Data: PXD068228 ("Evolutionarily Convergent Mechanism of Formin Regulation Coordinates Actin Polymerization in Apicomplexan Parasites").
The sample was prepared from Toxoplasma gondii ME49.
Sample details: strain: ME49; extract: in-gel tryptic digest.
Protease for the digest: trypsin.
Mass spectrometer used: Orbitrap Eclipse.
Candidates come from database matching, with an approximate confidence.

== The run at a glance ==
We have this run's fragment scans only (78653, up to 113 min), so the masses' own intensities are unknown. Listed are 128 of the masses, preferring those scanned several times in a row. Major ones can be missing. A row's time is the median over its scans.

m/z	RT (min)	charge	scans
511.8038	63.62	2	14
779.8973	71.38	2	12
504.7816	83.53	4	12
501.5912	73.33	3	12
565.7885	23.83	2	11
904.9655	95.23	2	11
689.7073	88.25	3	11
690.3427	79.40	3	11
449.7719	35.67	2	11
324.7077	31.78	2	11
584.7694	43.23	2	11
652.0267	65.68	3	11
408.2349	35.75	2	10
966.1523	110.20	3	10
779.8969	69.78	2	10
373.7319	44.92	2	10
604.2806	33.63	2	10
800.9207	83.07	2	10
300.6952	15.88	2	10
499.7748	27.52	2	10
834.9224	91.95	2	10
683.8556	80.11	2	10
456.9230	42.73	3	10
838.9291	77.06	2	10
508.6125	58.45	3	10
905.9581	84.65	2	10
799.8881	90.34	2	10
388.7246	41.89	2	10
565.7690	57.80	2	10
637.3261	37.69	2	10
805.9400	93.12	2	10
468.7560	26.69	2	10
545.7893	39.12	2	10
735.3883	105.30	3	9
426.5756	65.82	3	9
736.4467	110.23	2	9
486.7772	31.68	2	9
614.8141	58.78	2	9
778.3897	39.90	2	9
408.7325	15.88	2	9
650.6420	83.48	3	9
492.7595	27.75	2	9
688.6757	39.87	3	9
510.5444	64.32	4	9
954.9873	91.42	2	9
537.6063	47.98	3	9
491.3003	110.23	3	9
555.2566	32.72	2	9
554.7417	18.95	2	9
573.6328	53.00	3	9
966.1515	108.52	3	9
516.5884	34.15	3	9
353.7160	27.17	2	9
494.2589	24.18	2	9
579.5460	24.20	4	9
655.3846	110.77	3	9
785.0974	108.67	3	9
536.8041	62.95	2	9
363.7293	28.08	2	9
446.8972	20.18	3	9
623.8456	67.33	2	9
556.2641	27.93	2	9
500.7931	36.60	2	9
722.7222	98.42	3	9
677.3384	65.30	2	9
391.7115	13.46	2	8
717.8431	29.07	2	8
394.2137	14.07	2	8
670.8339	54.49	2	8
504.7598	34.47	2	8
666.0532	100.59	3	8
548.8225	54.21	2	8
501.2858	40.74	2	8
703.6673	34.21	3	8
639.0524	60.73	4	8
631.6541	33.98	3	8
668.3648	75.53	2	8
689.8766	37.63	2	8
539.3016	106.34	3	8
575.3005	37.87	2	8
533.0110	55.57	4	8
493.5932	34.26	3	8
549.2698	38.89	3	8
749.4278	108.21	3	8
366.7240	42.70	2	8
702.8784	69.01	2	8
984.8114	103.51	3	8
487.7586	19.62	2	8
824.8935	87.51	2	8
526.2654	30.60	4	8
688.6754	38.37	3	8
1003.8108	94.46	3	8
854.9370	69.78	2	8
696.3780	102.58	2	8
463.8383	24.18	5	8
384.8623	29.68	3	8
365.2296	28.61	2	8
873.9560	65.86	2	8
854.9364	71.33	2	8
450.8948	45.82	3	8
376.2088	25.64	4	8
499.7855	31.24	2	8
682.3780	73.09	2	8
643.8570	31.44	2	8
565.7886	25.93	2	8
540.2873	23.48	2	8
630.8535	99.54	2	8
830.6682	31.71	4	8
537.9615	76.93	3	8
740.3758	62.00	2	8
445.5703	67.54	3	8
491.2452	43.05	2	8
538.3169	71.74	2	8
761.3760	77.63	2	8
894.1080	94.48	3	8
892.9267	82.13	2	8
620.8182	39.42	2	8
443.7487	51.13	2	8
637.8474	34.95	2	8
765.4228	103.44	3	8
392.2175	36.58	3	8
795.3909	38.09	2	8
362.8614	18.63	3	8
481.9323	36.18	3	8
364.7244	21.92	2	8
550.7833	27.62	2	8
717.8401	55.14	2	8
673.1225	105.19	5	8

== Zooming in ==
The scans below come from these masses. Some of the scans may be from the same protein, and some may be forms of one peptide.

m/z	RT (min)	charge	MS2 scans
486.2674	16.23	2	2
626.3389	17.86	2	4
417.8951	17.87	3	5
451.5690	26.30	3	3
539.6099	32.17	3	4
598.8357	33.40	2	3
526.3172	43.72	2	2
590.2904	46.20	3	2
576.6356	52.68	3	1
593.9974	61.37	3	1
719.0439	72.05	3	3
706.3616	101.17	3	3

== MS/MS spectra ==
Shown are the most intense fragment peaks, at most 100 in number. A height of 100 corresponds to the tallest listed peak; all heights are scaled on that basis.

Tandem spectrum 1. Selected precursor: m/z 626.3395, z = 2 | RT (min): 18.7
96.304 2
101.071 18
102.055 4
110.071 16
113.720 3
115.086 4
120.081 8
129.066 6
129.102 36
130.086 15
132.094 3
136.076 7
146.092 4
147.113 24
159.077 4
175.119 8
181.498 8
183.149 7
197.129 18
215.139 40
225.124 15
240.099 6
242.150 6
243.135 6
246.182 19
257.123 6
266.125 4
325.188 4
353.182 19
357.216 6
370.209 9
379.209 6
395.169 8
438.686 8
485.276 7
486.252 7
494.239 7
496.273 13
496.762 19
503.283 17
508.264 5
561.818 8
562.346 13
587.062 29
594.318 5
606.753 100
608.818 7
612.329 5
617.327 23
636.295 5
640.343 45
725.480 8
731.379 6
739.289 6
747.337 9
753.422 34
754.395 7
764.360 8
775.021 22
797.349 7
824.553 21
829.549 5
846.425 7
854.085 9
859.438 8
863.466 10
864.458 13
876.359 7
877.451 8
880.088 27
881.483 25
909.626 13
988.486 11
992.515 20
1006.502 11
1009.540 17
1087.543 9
Peak labels: 147.11 [y1 +K], 246.18 [y2 +V], 503.28 [y4 +QE], 640.34 [y5 +H], 753.42 [y6 +L], 881.48 [y7 +Q], 1009.54 [y8 +Q], 561.82 [y9++ +L], 243.14 [b2 +EL], 612.33 [b5 +QQL], 877.45 [b7 +HQ], 1006.50 [b8 +E], 129.10 [y1-H2O], 130.09 [y1-NH3], 357.22 [y3-H2O], 485.28 [y4-H2O], 486.25 [y4-NH3], 863.47 [y7-H2O], 864.46 [y7-NH3], 992.52 [y8-NH3], 496.27 [y8-H2O++], 496.76 [y8-NH3++], 225.12 [b2-H2O], 353.18 [b3-H2O], 594.32 [b5-H2O], 731.38 [b6-H2O], 859.44 [b7-H2O], 988.49 [b8-H2O], 1087.54 [b9-H2O], 102.06 [a1], 215.14 [a2], 617.33 [precursor-H2O++], 242.15 [internal-LQ], 257.12 [internal-QQ], 266.13 [internal-HQ], 370.21 [internal-LQQ], 379.21 [internal-QLH], 395.17 [internal-HQE], 494.24 [internal-HQEV], 101.07 [Q immonium], 110.07 [H immonium]
First choice: ELQQLHQEVK
Estimated confidence: very high

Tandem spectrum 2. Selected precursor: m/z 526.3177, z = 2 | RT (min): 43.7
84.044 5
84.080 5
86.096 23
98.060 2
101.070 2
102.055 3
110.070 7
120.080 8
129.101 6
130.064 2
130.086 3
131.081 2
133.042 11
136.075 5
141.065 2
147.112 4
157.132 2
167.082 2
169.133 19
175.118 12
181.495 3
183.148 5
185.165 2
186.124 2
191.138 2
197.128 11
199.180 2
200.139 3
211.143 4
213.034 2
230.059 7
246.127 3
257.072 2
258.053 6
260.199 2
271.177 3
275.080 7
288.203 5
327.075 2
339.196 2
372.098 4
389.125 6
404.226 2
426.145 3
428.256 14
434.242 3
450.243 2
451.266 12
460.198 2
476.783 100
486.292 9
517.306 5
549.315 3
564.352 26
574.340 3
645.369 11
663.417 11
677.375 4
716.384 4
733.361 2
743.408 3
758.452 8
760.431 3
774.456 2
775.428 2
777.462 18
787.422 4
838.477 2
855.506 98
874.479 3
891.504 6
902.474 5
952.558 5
Peak labels: 175.12 [y1 +R], 404.23 [y3 +QT], 517.31 [y4 +L], 645.37 [y5 +Q], 758.45 [y6 +L], 855.51 [y7 +P], 428.26 [y7++], 952.56 [y8 +P], 476.78 [y8++], 197.13 [b2 +VP], 838.48 [y7-NH3], 169.13 [a2], 183.15 [internal-PL-CO], 211.14 [internal-PL], 84.04 [Q-NH3 immonium], 86.10 [L/I immonium], 101.07 [Q immonium]
First choice: VPPLQLQTR
Estimated confidence: very high
Another precursor seems to contribute: C[Carbamidomethyl]NNVLYLR/2 at m/z 526.27, with 275.08 [b2], 288.20 [y2], 389.13 [b3], 451.27 [y3], 564.35 [y4], 663.42 [y5], 777.46 [y6], 891.50 [y7]

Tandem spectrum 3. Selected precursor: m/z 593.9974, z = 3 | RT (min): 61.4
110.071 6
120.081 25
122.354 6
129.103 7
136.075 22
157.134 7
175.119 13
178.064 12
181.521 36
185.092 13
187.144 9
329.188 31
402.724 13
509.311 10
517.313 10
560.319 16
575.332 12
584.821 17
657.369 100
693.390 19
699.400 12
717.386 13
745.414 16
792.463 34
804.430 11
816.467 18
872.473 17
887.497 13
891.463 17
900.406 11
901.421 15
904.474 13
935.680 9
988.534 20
Peak labels: 175.12 [y1 +R], 560.32 [y6], 657.37 [y7 +P], 329.19 [y7++], 804.43 [y8 +F], 402.72 [y8++], 891.46 [y9 +S], 988.53 [y10 +P], 185.09 [b2 +SP], 509.31 [b5 +VKP], 693.39 [b7 +PS], 792.46 [b8 +V], 872.47 [b9-NH3], 120.08 [F immonium]
First choice: SPVKPPSVPSFPASGAVR
Estimated confidence: very high

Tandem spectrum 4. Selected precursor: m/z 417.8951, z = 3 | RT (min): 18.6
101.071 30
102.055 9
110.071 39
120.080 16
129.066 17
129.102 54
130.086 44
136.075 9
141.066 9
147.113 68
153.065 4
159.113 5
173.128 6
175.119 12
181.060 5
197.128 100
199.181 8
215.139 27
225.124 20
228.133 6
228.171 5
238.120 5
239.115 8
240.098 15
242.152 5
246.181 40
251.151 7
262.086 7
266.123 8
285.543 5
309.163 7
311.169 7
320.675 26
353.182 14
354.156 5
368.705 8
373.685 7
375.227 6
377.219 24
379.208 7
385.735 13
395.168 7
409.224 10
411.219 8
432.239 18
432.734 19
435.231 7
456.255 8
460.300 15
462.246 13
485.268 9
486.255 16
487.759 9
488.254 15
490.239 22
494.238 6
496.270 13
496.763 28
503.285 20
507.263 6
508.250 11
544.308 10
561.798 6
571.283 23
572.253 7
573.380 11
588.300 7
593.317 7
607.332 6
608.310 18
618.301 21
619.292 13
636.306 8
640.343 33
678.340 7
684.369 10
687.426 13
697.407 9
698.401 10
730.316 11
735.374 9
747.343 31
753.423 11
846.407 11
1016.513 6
Same neutral mass as scan 1, in a different charge state and at about the same time. The peaks in common include scan 1's y1, y2, y4, y5 and y6.
Peak labels: 147.11 [y1 +K], 246.18 [y2 +V], 375.23 [y3 +E], 503.29 [y4 +Q], 640.34 [y5 +H], 320.68 [y5++], 753.42 [y6 +L], 377.22 [y6++], 129.10 [y1-H2O], 130.09 [y1-NH3], 228.17 [y2-H2O], 485.27 [y4-H2O], 486.26 [y4-NH3], 368.71 [y6-NH3++], 432.24 [y7-H2O++], 432.73 [y7-NH3++], 496.27 [y8-H2O++], 496.76 [y8-NH3++], 225.12 [b2-H2O], 353.18 [b3-H2O], 102.06 [a1], 215.14 [a2], 379.21 [internal-QLH], 395.17 [internal-HQE], 494.24 [internal-HQEV], 508.25 [internal-LHQE], 101.07 [Q immonium], 110.07 [H immonium]
First choice: ELQQLHQEVK
Estimated confidence: very high

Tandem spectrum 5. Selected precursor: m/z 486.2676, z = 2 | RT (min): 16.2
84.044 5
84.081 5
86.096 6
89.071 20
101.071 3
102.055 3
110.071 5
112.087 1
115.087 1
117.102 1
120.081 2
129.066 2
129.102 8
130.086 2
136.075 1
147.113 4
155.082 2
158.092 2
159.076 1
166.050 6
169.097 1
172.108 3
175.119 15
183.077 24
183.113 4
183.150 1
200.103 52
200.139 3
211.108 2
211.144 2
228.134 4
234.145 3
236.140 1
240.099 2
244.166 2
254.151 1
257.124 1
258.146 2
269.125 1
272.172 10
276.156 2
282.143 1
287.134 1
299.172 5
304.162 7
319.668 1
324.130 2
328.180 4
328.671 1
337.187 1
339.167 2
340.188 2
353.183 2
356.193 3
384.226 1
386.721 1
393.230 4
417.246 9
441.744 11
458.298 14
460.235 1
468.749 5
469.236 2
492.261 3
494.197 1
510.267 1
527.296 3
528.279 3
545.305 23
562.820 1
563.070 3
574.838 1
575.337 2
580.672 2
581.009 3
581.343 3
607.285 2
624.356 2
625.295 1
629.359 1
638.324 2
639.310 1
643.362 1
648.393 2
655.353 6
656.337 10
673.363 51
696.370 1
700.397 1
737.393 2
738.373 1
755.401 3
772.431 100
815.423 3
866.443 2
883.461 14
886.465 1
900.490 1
Peak labels: 175.12 [y1 +R], 304.16 [y2 +E], 417.25 [y3 +L], 545.31 [y4 +Q], 673.36 [y5 +Q], 337.19 [y5++], 772.43 [y6 +V], 386.72 [y6++], 900.49 [y7 +Q], 200.10 [b2 +AQ], 299.17 [b3 +V], 158.09 [y1-NH3], 287.13 [y2-NH3], 527.30 [y4-H2O], 528.28 [y4-NH3], 655.35 [y5-H2O], 656.34 [y5-NH3], 328.18 [y5-H2O++], 328.67 [y5-NH3++], 755.40 [y6-NH3], 883.46 [y7-NH3], 441.74 [y7-H2O++], 183.08 [b2-NH3], 282.14 [b3-NH3], 172.11 [a2], 200.14 [internal-QV-CO], 228.13 [internal-QV], 257.12 [internal-QQ], 356.19 [internal-QVQ], 84.04 [E-H2O immonium], 86.10 [L/I immonium], 101.07 [Q immonium], 102.06 [E immonium], 112.09 [R-NH3 immonium]
First choice: AQVQQLER
Estimated confidence: very high

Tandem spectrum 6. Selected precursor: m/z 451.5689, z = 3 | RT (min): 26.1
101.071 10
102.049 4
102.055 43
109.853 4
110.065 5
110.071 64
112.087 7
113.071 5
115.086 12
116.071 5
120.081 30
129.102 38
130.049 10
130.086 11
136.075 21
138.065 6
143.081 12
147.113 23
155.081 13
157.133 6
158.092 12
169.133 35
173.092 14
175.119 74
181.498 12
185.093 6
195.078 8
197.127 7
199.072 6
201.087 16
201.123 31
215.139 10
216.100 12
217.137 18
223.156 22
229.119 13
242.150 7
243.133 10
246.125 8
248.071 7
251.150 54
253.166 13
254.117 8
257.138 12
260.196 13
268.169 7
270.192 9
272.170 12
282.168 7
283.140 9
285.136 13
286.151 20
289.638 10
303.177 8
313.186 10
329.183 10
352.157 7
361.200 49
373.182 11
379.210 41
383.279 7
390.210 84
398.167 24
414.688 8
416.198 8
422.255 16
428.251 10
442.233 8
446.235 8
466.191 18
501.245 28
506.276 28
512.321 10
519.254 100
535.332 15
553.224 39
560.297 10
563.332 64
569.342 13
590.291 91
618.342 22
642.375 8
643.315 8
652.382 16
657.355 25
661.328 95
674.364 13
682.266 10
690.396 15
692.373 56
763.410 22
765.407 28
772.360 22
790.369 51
Peak labels: 175.12 [y1 +R], 303.18 [y2 +Q], 390.21 [y3 +S], 519.25 [y4 +E], 590.29 [y5 +A], 661.33 [y6 +A], 790.37 [y7 +E], 251.15 [b2 +HL], 379.21 [b3 +Q], 563.33 [b5 +AL], 282.17 [b5++], 692.37 [b6 +E], 763.41 [b7 +A], 158.09 [y1-NH3], 286.15 [y2-NH3], 373.18 [y3-NH3], 501.25 [y4-H2O], 643.32 [y6-H2O], 772.36 [y7-H2O], 361.20 [b3-H2O], 674.36 [b6-H2O], 223.16 [a2], 535.33 [a5], 115.09 [internal-AA-CO], 143.08 [internal-AA], 173.09 [internal-EA-CO], 201.09 [internal-EA], 215.14 [internal-LE-CO], 216.10 [internal-SQ], 242.15 [internal-LQ], 243.13 [internal-LE], 313.19 [internal-LQA], 442.23 [internal-QALE], 101.07 [Q immonium], 102.06 [E immonium], 110.07 [H immonium], 112.09 [R-NH3 immonium]
First choice: HLQALEAAESQR
Estimated confidence: very high

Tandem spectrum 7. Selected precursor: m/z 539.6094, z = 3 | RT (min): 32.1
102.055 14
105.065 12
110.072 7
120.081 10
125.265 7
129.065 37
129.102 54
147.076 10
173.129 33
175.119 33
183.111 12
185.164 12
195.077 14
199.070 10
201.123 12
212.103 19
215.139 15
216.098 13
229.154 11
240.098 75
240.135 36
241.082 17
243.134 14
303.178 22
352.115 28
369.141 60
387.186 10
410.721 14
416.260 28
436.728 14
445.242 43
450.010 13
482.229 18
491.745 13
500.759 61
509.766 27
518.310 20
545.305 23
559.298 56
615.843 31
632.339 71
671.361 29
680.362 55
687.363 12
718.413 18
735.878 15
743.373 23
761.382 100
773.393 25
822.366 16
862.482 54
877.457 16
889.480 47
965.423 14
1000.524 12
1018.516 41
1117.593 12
Peak labels: 175.12 [y1 +R], 303.18 [y2 +Q], 416.26 [y3 +L], 545.31 [y4 +E], 632.34 [y5 +S], 761.38 [y6 +E], 889.48 [y7 +K], 445.24 [y7++], 1018.52 [y8 +E], 509.77 [y8++], 1117.59 [y9 +V], 559.30 [y9++], 615.84 [y10++ +L], 680.36 [y11++ +E], 743.37 [y6-H2O], 436.73 [y7-NH3++], 1000.52 [y8-H2O], 500.76 [y8-H2O++], 671.36 [y11-H2O++], 735.88 [y12-NH3++], 240.10 [b2-H2O], 241.08 [b2-NH3], 369.14 [b3-H2O], 482.23 [b4-H2O], 102.06 [a1], 215.14 [internal-EL-CO], 243.13 [internal-EL], 387.19 [internal-EKE]
First choice: EQELVEKESELQR
Estimated confidence: very high

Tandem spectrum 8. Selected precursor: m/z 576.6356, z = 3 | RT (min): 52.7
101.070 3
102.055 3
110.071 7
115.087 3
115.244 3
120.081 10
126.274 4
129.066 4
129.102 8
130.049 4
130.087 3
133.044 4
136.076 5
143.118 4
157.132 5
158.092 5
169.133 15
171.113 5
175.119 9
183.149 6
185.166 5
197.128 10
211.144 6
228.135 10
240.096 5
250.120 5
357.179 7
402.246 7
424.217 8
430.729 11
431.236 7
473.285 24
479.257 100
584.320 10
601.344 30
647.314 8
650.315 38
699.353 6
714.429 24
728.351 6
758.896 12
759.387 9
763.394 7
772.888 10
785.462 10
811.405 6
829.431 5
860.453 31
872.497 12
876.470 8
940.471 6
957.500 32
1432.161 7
Peak labels: 175.12 [y1 +R], 402.25 [y3 +QV], 473.29 [y4 +A], 601.34 [y5 +Q], 714.43 [y6 +L], 785.46 [y7 +A], 872.50 [y8 +S], 228.14 [b2 +VQ], 357.18 [b3 +E], 728.35 [b6 +LEE], 158.09 [y1-NH3], 584.32 [y5-NH3], 101.07 [Q immonium], 102.06 [E immonium]
First choice: VQELEEQSALQAQVR
Estimated confidence: very high

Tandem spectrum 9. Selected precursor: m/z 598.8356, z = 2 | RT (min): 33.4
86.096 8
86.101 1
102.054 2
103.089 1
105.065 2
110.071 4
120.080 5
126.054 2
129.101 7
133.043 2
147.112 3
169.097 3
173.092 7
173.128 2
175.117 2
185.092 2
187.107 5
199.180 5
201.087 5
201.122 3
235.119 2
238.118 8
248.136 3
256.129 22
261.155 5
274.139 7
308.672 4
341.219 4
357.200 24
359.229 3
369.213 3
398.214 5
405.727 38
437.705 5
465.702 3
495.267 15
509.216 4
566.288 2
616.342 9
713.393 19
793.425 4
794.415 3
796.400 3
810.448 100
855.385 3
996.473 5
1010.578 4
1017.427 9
Peak labels: 175.12 [y1 +R], 616.34 [y6], 308.67 [y6++], 713.39 [y7 +P], 357.20 [y7++], 810.45 [y8 +P], 405.73 [y8++], 187.11 [b2 +VS], 274.14 [b3 +S], 793.43 [y8-NH3], 169.10 [b2-H2O], 256.13 [b3-H2O], 369.21 [b4-H2O], 173.13 [internal-SL-CO], 185.09 [internal-PS], 201.12 [internal-SL], 86.10 [L/I immonium]
First choice: VSSLPPPSSAVR
Estimated confidence: very high

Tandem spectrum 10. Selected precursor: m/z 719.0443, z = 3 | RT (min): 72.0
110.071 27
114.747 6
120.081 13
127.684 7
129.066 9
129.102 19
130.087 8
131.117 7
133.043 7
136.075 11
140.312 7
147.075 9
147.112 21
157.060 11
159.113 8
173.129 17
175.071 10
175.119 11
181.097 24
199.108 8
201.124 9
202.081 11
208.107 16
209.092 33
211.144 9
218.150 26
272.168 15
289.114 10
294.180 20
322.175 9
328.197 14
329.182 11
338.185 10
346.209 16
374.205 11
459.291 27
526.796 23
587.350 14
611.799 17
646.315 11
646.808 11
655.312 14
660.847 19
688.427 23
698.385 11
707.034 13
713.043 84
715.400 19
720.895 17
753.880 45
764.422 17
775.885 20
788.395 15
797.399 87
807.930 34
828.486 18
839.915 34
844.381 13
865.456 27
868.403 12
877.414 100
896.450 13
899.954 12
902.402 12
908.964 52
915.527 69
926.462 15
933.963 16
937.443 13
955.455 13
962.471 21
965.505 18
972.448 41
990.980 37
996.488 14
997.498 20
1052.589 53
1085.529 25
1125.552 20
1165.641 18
Peak labels: 147.11 [y1 +K], 218.15 [y2 +A], 346.21 [y3 +Q], 459.29 [y4 +L], 587.35 [y5 +Q], 294.18 [y5++], 715.40 [y6 +Q], 828.49 [y7 +L], 915.53 [y8 +S], 1052.59 [y9 +H], 526.80 [y9++], 720.90 [y12++ +FQL], 764.42 [y13++ +S], 807.93 [y14++ +S], 865.46 [y15++ +D], 908.96 [y16++ +S], 965.51 [y17++ +L], 129.10 [y1-H2O], 130.09 [y1-NH3], 201.12 [y2-NH3], 328.20 [y3-H2O], 329.18 [y3-NH3], 698.39 [y6-NH3], 899.95 [y16-H2O++], 208.11 [b2-H2O], 209.09 [b2-NH3], 322.18 [b3-NH3], 844.38 [b8-H2O], 972.45 [b9-H2O], 1085.53 [b10-H2O], 611.80 [b11-H2O++], 655.31 [b12-H2O++], 775.89 [b14-H2O++], 839.92 [b15-H2O++], 896.45 [b16-H2O++], 996.49 [b18-NH3++], 713.04 [precursor-H2O+++], 147.08 [internal-SS-CO], 157.06 [internal-SS-H2O], 175.07 [internal-SS], 211.14 [internal-PL], 338.19 [internal-LHS], 110.07 [H immonium], 120.08 [F immonium]
First choice: QPLSDSSFQLHSLQQLQAK
Estimated confidence: very high

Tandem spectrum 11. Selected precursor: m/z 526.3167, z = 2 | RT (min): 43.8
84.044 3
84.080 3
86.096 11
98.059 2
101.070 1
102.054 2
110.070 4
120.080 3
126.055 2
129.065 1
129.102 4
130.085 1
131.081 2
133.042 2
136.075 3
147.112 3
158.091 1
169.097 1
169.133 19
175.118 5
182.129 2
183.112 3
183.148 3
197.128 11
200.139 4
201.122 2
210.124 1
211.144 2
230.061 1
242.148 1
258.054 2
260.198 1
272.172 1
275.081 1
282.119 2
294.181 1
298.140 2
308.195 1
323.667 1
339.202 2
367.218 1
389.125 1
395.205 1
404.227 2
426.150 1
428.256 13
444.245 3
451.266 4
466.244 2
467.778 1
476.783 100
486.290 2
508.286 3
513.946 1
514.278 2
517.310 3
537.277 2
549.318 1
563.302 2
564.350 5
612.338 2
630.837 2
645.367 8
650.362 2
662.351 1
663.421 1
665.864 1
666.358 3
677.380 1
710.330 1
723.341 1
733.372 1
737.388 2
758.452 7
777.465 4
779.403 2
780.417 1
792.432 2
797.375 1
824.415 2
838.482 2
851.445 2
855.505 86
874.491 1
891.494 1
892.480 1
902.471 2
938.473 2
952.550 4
The same precursor as scan 2 and at about the same time. Shared peaks include that scan's y3, y4, y5, y6, y7, y7++, y8 and y8++.
Peak labels: 175.12 [y1 +R], 404.23 [y3 +QT], 517.31 [y4 +L], 645.37 [y5 +Q], 758.45 [y6 +L], 855.51 [y7 +P], 428.26 [y7++], 952.55 [y8 +P], 476.78 [y8++], 197.13 [b2 +VP], 294.18 [b3 +P], 158.09 [y1-NH3], 838.48 [y7-NH3], 467.78 [y8-H2O++], 169.13 [a2], 183.15 [internal-PL-CO], 211.14 [internal-PL], 242.15 [internal-LQ], 308.20 [internal-PPL], 339.20 [internal-PLQ], 84.04 [Q-NH3 immonium], 86.10 [L/I immonium], 101.07 [Q immonium]
First choice: VPPLQLQTR
Estimated confidence: very high
Another precursor seems to contribute: C[Carbamidomethyl]NNVLYLR/2 at m/z 526.27, with 275.08 [b2], 389.13 [b3], 451.27 [y3], 564.35 [y4], 663.42 [y5], 777.47 [y6]

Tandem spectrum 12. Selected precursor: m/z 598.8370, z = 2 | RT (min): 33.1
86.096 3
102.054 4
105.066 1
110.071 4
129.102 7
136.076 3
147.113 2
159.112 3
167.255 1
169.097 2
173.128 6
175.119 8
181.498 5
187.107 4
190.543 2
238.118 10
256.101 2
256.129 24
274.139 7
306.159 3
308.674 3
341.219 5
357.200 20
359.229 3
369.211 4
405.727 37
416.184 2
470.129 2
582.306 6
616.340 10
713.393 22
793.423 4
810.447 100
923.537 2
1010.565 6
The same precursor as scan 9 and at about the same time. Shared peaks include that scan's b3, y1, y6, y6++, y7, y7++, y8 and y8++.
Peak labels: 175.12 [y1 +R], 616.34 [y6], 308.67 [y6++], 713.39 [y7 +P], 357.20 [y7++], 810.45 [y8 +P], 405.73 [y8++], 923.54 [y9 +L], 1010.57 [y10 +S], 187.11 [b2 +VS], 274.14 [b3 +S], 793.42 [y8-NH3], 169.10 [b2-H2O], 256.13 [b3-H2O], 369.21 [b4-H2O], 159.11 [a2], 86.10 [L/I immonium]
First choice: VSSLPPPSSAVR
Estimated confidence: very high

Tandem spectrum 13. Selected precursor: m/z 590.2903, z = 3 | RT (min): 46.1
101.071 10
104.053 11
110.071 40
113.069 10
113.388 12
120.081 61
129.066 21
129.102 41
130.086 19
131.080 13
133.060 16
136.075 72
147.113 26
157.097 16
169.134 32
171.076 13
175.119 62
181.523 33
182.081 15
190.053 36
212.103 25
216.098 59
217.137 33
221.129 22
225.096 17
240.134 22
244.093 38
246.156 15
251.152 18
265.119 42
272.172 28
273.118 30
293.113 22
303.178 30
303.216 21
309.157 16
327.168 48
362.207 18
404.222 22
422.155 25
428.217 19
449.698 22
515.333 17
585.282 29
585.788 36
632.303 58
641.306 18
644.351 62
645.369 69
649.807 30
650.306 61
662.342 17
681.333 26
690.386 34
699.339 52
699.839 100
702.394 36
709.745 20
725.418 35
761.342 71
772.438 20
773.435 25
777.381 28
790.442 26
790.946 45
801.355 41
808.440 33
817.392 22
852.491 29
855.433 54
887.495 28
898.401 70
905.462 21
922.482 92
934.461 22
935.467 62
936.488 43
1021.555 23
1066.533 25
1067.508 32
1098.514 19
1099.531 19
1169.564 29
Peak labels: 175.12 [y1 +R], 303.18 [y2 +Q], 632.30 [y5 +AEE], 761.34 [y6 +E], 898.40 [y7 +H], 449.70 [y7++], 1098.51 [y9 +SL], 1169.56 [y10 +A], 585.28 [y10++], 649.81 [y11++ +E], 699.34 [y12++ +V], 777.38 [y14++ +GV], 216.10 [b2 +TN], 273.12 [b3 +G], 101.07 [Q immonium], 110.07 [H immonium], 585.79 [y10++ isotope]
First choice: TNGVVEASLHEAEEQR
Estimated confidence: high

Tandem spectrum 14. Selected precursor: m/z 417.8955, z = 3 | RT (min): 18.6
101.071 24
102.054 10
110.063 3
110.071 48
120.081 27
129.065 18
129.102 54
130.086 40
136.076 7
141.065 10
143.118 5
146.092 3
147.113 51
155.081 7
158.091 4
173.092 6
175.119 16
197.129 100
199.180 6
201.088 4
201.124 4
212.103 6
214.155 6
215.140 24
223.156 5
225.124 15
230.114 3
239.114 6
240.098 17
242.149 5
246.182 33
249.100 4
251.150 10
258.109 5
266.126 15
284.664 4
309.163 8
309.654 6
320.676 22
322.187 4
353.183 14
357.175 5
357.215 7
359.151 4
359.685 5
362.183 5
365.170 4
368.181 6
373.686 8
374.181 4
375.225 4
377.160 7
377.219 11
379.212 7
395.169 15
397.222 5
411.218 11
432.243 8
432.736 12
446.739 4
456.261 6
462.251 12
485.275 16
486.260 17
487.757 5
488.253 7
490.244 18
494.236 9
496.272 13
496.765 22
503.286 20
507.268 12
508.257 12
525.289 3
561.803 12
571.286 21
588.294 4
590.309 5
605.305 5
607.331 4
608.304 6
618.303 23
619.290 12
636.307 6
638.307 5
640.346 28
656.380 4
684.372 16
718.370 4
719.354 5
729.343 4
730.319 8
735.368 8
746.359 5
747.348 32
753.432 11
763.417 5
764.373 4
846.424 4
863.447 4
The same neutral mass as scan 1, in a different charge state and at about the same time. Recurring here: that scan's y1, y2, y4, y5 and y6.
Peak labels: 147.11 [y1 +K], 246.18 [y2 +V], 375.23 [y3 +E], 503.29 [y4 +Q], 640.35 [y5 +H], 320.68 [y5++], 753.43 [y6 +L], 377.22 [y6++], 129.10 [y1-H2O], 130.09 [y1-NH3], 357.22 [y3-H2O], 485.28 [y4-H2O], 486.26 [y4-NH3], 432.24 [y7-H2O++], 432.74 [y7-NH3++], 496.27 [y8-H2O++], 496.77 [y8-NH3++], 225.12 [b2-H2O], 353.18 [b3-H2O], 102.05 [a1], 215.14 [a2], 377.16 [internal-HQE-H2O], 379.21 [internal-QLH], 395.17 [internal-HQE], 494.24 [internal-HQEV], 507.27 [internal-QQLH], 508.26 [internal-LHQE], 101.07 [Q immonium], 110.07 [H immonium]
First choice: ELQQLHQEVK
Estimated confidence: very high

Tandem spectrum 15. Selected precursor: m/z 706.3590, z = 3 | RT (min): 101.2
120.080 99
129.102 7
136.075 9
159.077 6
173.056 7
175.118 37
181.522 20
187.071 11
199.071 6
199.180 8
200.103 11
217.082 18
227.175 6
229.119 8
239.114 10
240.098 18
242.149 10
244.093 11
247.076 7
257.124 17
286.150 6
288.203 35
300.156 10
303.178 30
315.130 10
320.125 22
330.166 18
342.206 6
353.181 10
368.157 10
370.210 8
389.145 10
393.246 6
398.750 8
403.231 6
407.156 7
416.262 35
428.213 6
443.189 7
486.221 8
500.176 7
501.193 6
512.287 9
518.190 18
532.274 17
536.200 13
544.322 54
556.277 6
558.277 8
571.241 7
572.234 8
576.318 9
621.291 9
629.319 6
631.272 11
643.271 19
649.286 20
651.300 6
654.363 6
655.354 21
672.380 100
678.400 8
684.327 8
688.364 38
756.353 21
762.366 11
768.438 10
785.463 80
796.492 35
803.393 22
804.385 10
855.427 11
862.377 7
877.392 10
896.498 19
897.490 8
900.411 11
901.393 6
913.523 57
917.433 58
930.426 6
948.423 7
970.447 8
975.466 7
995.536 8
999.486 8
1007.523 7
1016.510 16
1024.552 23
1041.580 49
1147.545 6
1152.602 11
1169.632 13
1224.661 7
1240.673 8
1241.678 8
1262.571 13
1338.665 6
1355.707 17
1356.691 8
Peak labels: 175.12 [y1 +R], 303.18 [y2 +Q], 416.26 [y3 +L], 544.32 [y4 +Q], 672.38 [y5 +Q], 785.46 [y6 +L], 913.52 [y7 +Q], 1041.58 [y8 +Q], 1169.63 [y9 +Q], 1240.67 [y10 +A], 1355.71 [y11 +D], 173.06 [b2 +DG], 320.13 [b3 +F], 407.16 [b4 +S], 536.20 [b5 +E], 649.29 [b6 +L], 762.37 [b7 +L], 877.39 [b8 +D], 286.15 [y2-NH3], 655.35 [y5-NH3], 768.44 [y6-NH3], 896.50 [y7-NH3], 1024.55 [y8-NH3], 389.15 [b4-H2O], 518.19 [b5-H2O], 631.27 [b6-H2O], 930.43 [b9-H2O], 621.29 [a6], 159.08 [internal-DA-CO], 187.07 [internal-DA], 199.07 [internal-SE-H2O], 199.18 [internal-LL-CO], 200.10 [internal-AQ], 217.08 [internal-SE], 227.18 [internal-LL], 229.12 [internal-LD], 242.15 [internal-QL], 257.12 [internal-QQ], 300.16 [internal-LDA], 315.13 [internal-DAQ], 330.17 [internal-SEL], 370.21 [internal-QQL], 428.21 [internal-LDAQ], 443.19 [internal-DAQQ], 120.08 [F immonium], 1241.68 [y10 isotope]
First choice: DGFSELLDAQQQLQQLQR
Estimated confidence: very high

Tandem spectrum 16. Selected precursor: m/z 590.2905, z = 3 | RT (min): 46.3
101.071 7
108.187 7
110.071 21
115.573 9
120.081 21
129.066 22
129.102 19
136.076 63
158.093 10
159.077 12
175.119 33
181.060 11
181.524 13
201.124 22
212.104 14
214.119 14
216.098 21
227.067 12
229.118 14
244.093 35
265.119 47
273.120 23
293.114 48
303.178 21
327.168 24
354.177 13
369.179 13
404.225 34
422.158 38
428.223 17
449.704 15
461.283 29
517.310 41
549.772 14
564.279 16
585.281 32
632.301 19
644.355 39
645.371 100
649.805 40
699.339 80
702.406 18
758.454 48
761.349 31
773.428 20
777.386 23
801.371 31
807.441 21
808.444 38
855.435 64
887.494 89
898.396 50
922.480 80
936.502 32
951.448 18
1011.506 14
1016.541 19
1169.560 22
Same precursor as scan 13 and at about the same time. Shared peaks include that scan's y6, y7, y7++, y10, y10++, y11++, y12++ and y14++.
Peak labels: 175.12 [y1 +R], 303.18 [y2 +Q], 632.30 [y5 +AEE], 761.35 [y6 +E], 898.40 [y7 +H], 449.70 [y7++], 1169.56 [y10 +ASL], 585.28 [y10++], 649.81 [y11++ +E], 699.34 [y12++ +V], 777.39 [y14++ +GV], 216.10 [b2 +TN], 273.12 [b3 +G], 158.09 [y1-NH3], 354.18 [b4-H2O], 101.07 [Q immonium], 110.07 [H immonium]
First choice: TNGVVEASLHEAEEQR
Estimated confidence: high

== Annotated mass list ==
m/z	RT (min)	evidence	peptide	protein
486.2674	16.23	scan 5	AQVQQLER	Uncharacterized protein (S8GKV7)
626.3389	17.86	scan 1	ELQQLHQEVK	Uncharacterized protein (S8GKV7)
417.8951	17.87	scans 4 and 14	ELQQLHQEVK	Uncharacterized protein (S8GKV7)
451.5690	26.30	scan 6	HLQALEAAESQR	Uncharacterized protein (S8GKV7)
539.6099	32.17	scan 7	EQELVEKESELQR	Uncharacterized protein (S8GKV7)
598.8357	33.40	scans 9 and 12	VSSLPPPSSAVR	Uncharacterized protein (S8GKV7)
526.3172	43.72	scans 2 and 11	VPPLQLQTR	Uncharacterized protein (S8GKV7)
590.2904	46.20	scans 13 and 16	TNGVVEASLHEAEEQR	Uncharacterized protein (S8GKV7)
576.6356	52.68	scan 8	VQELEEQSALQAQVR	Uncharacterized protein (S8GKV7)
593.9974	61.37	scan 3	SPVKPPSVPSFPASGAVR	Uncharacterized protein (S8GKV7)
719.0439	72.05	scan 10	QPLSDSSFQLHSLQQLQAK	Uncharacterized protein (S8GKV7)
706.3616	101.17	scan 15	DGFSELLDAQQQLQQLQR	Uncharacterized protein (S8GKV7)

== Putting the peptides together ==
- Scans 1, 2, 3, 4, 5, 6, 7, 8, 9, 10, 11, 12, 13, 14, 15 and 16: 11 peptides of Uncharacterized protein (TGME49_207370, S8GKV7). These scans cover residues 64-81, 147-167, 294-326, 335-347, 355-364, 376-399, 446-464 and 472-483 of its 1373 residues.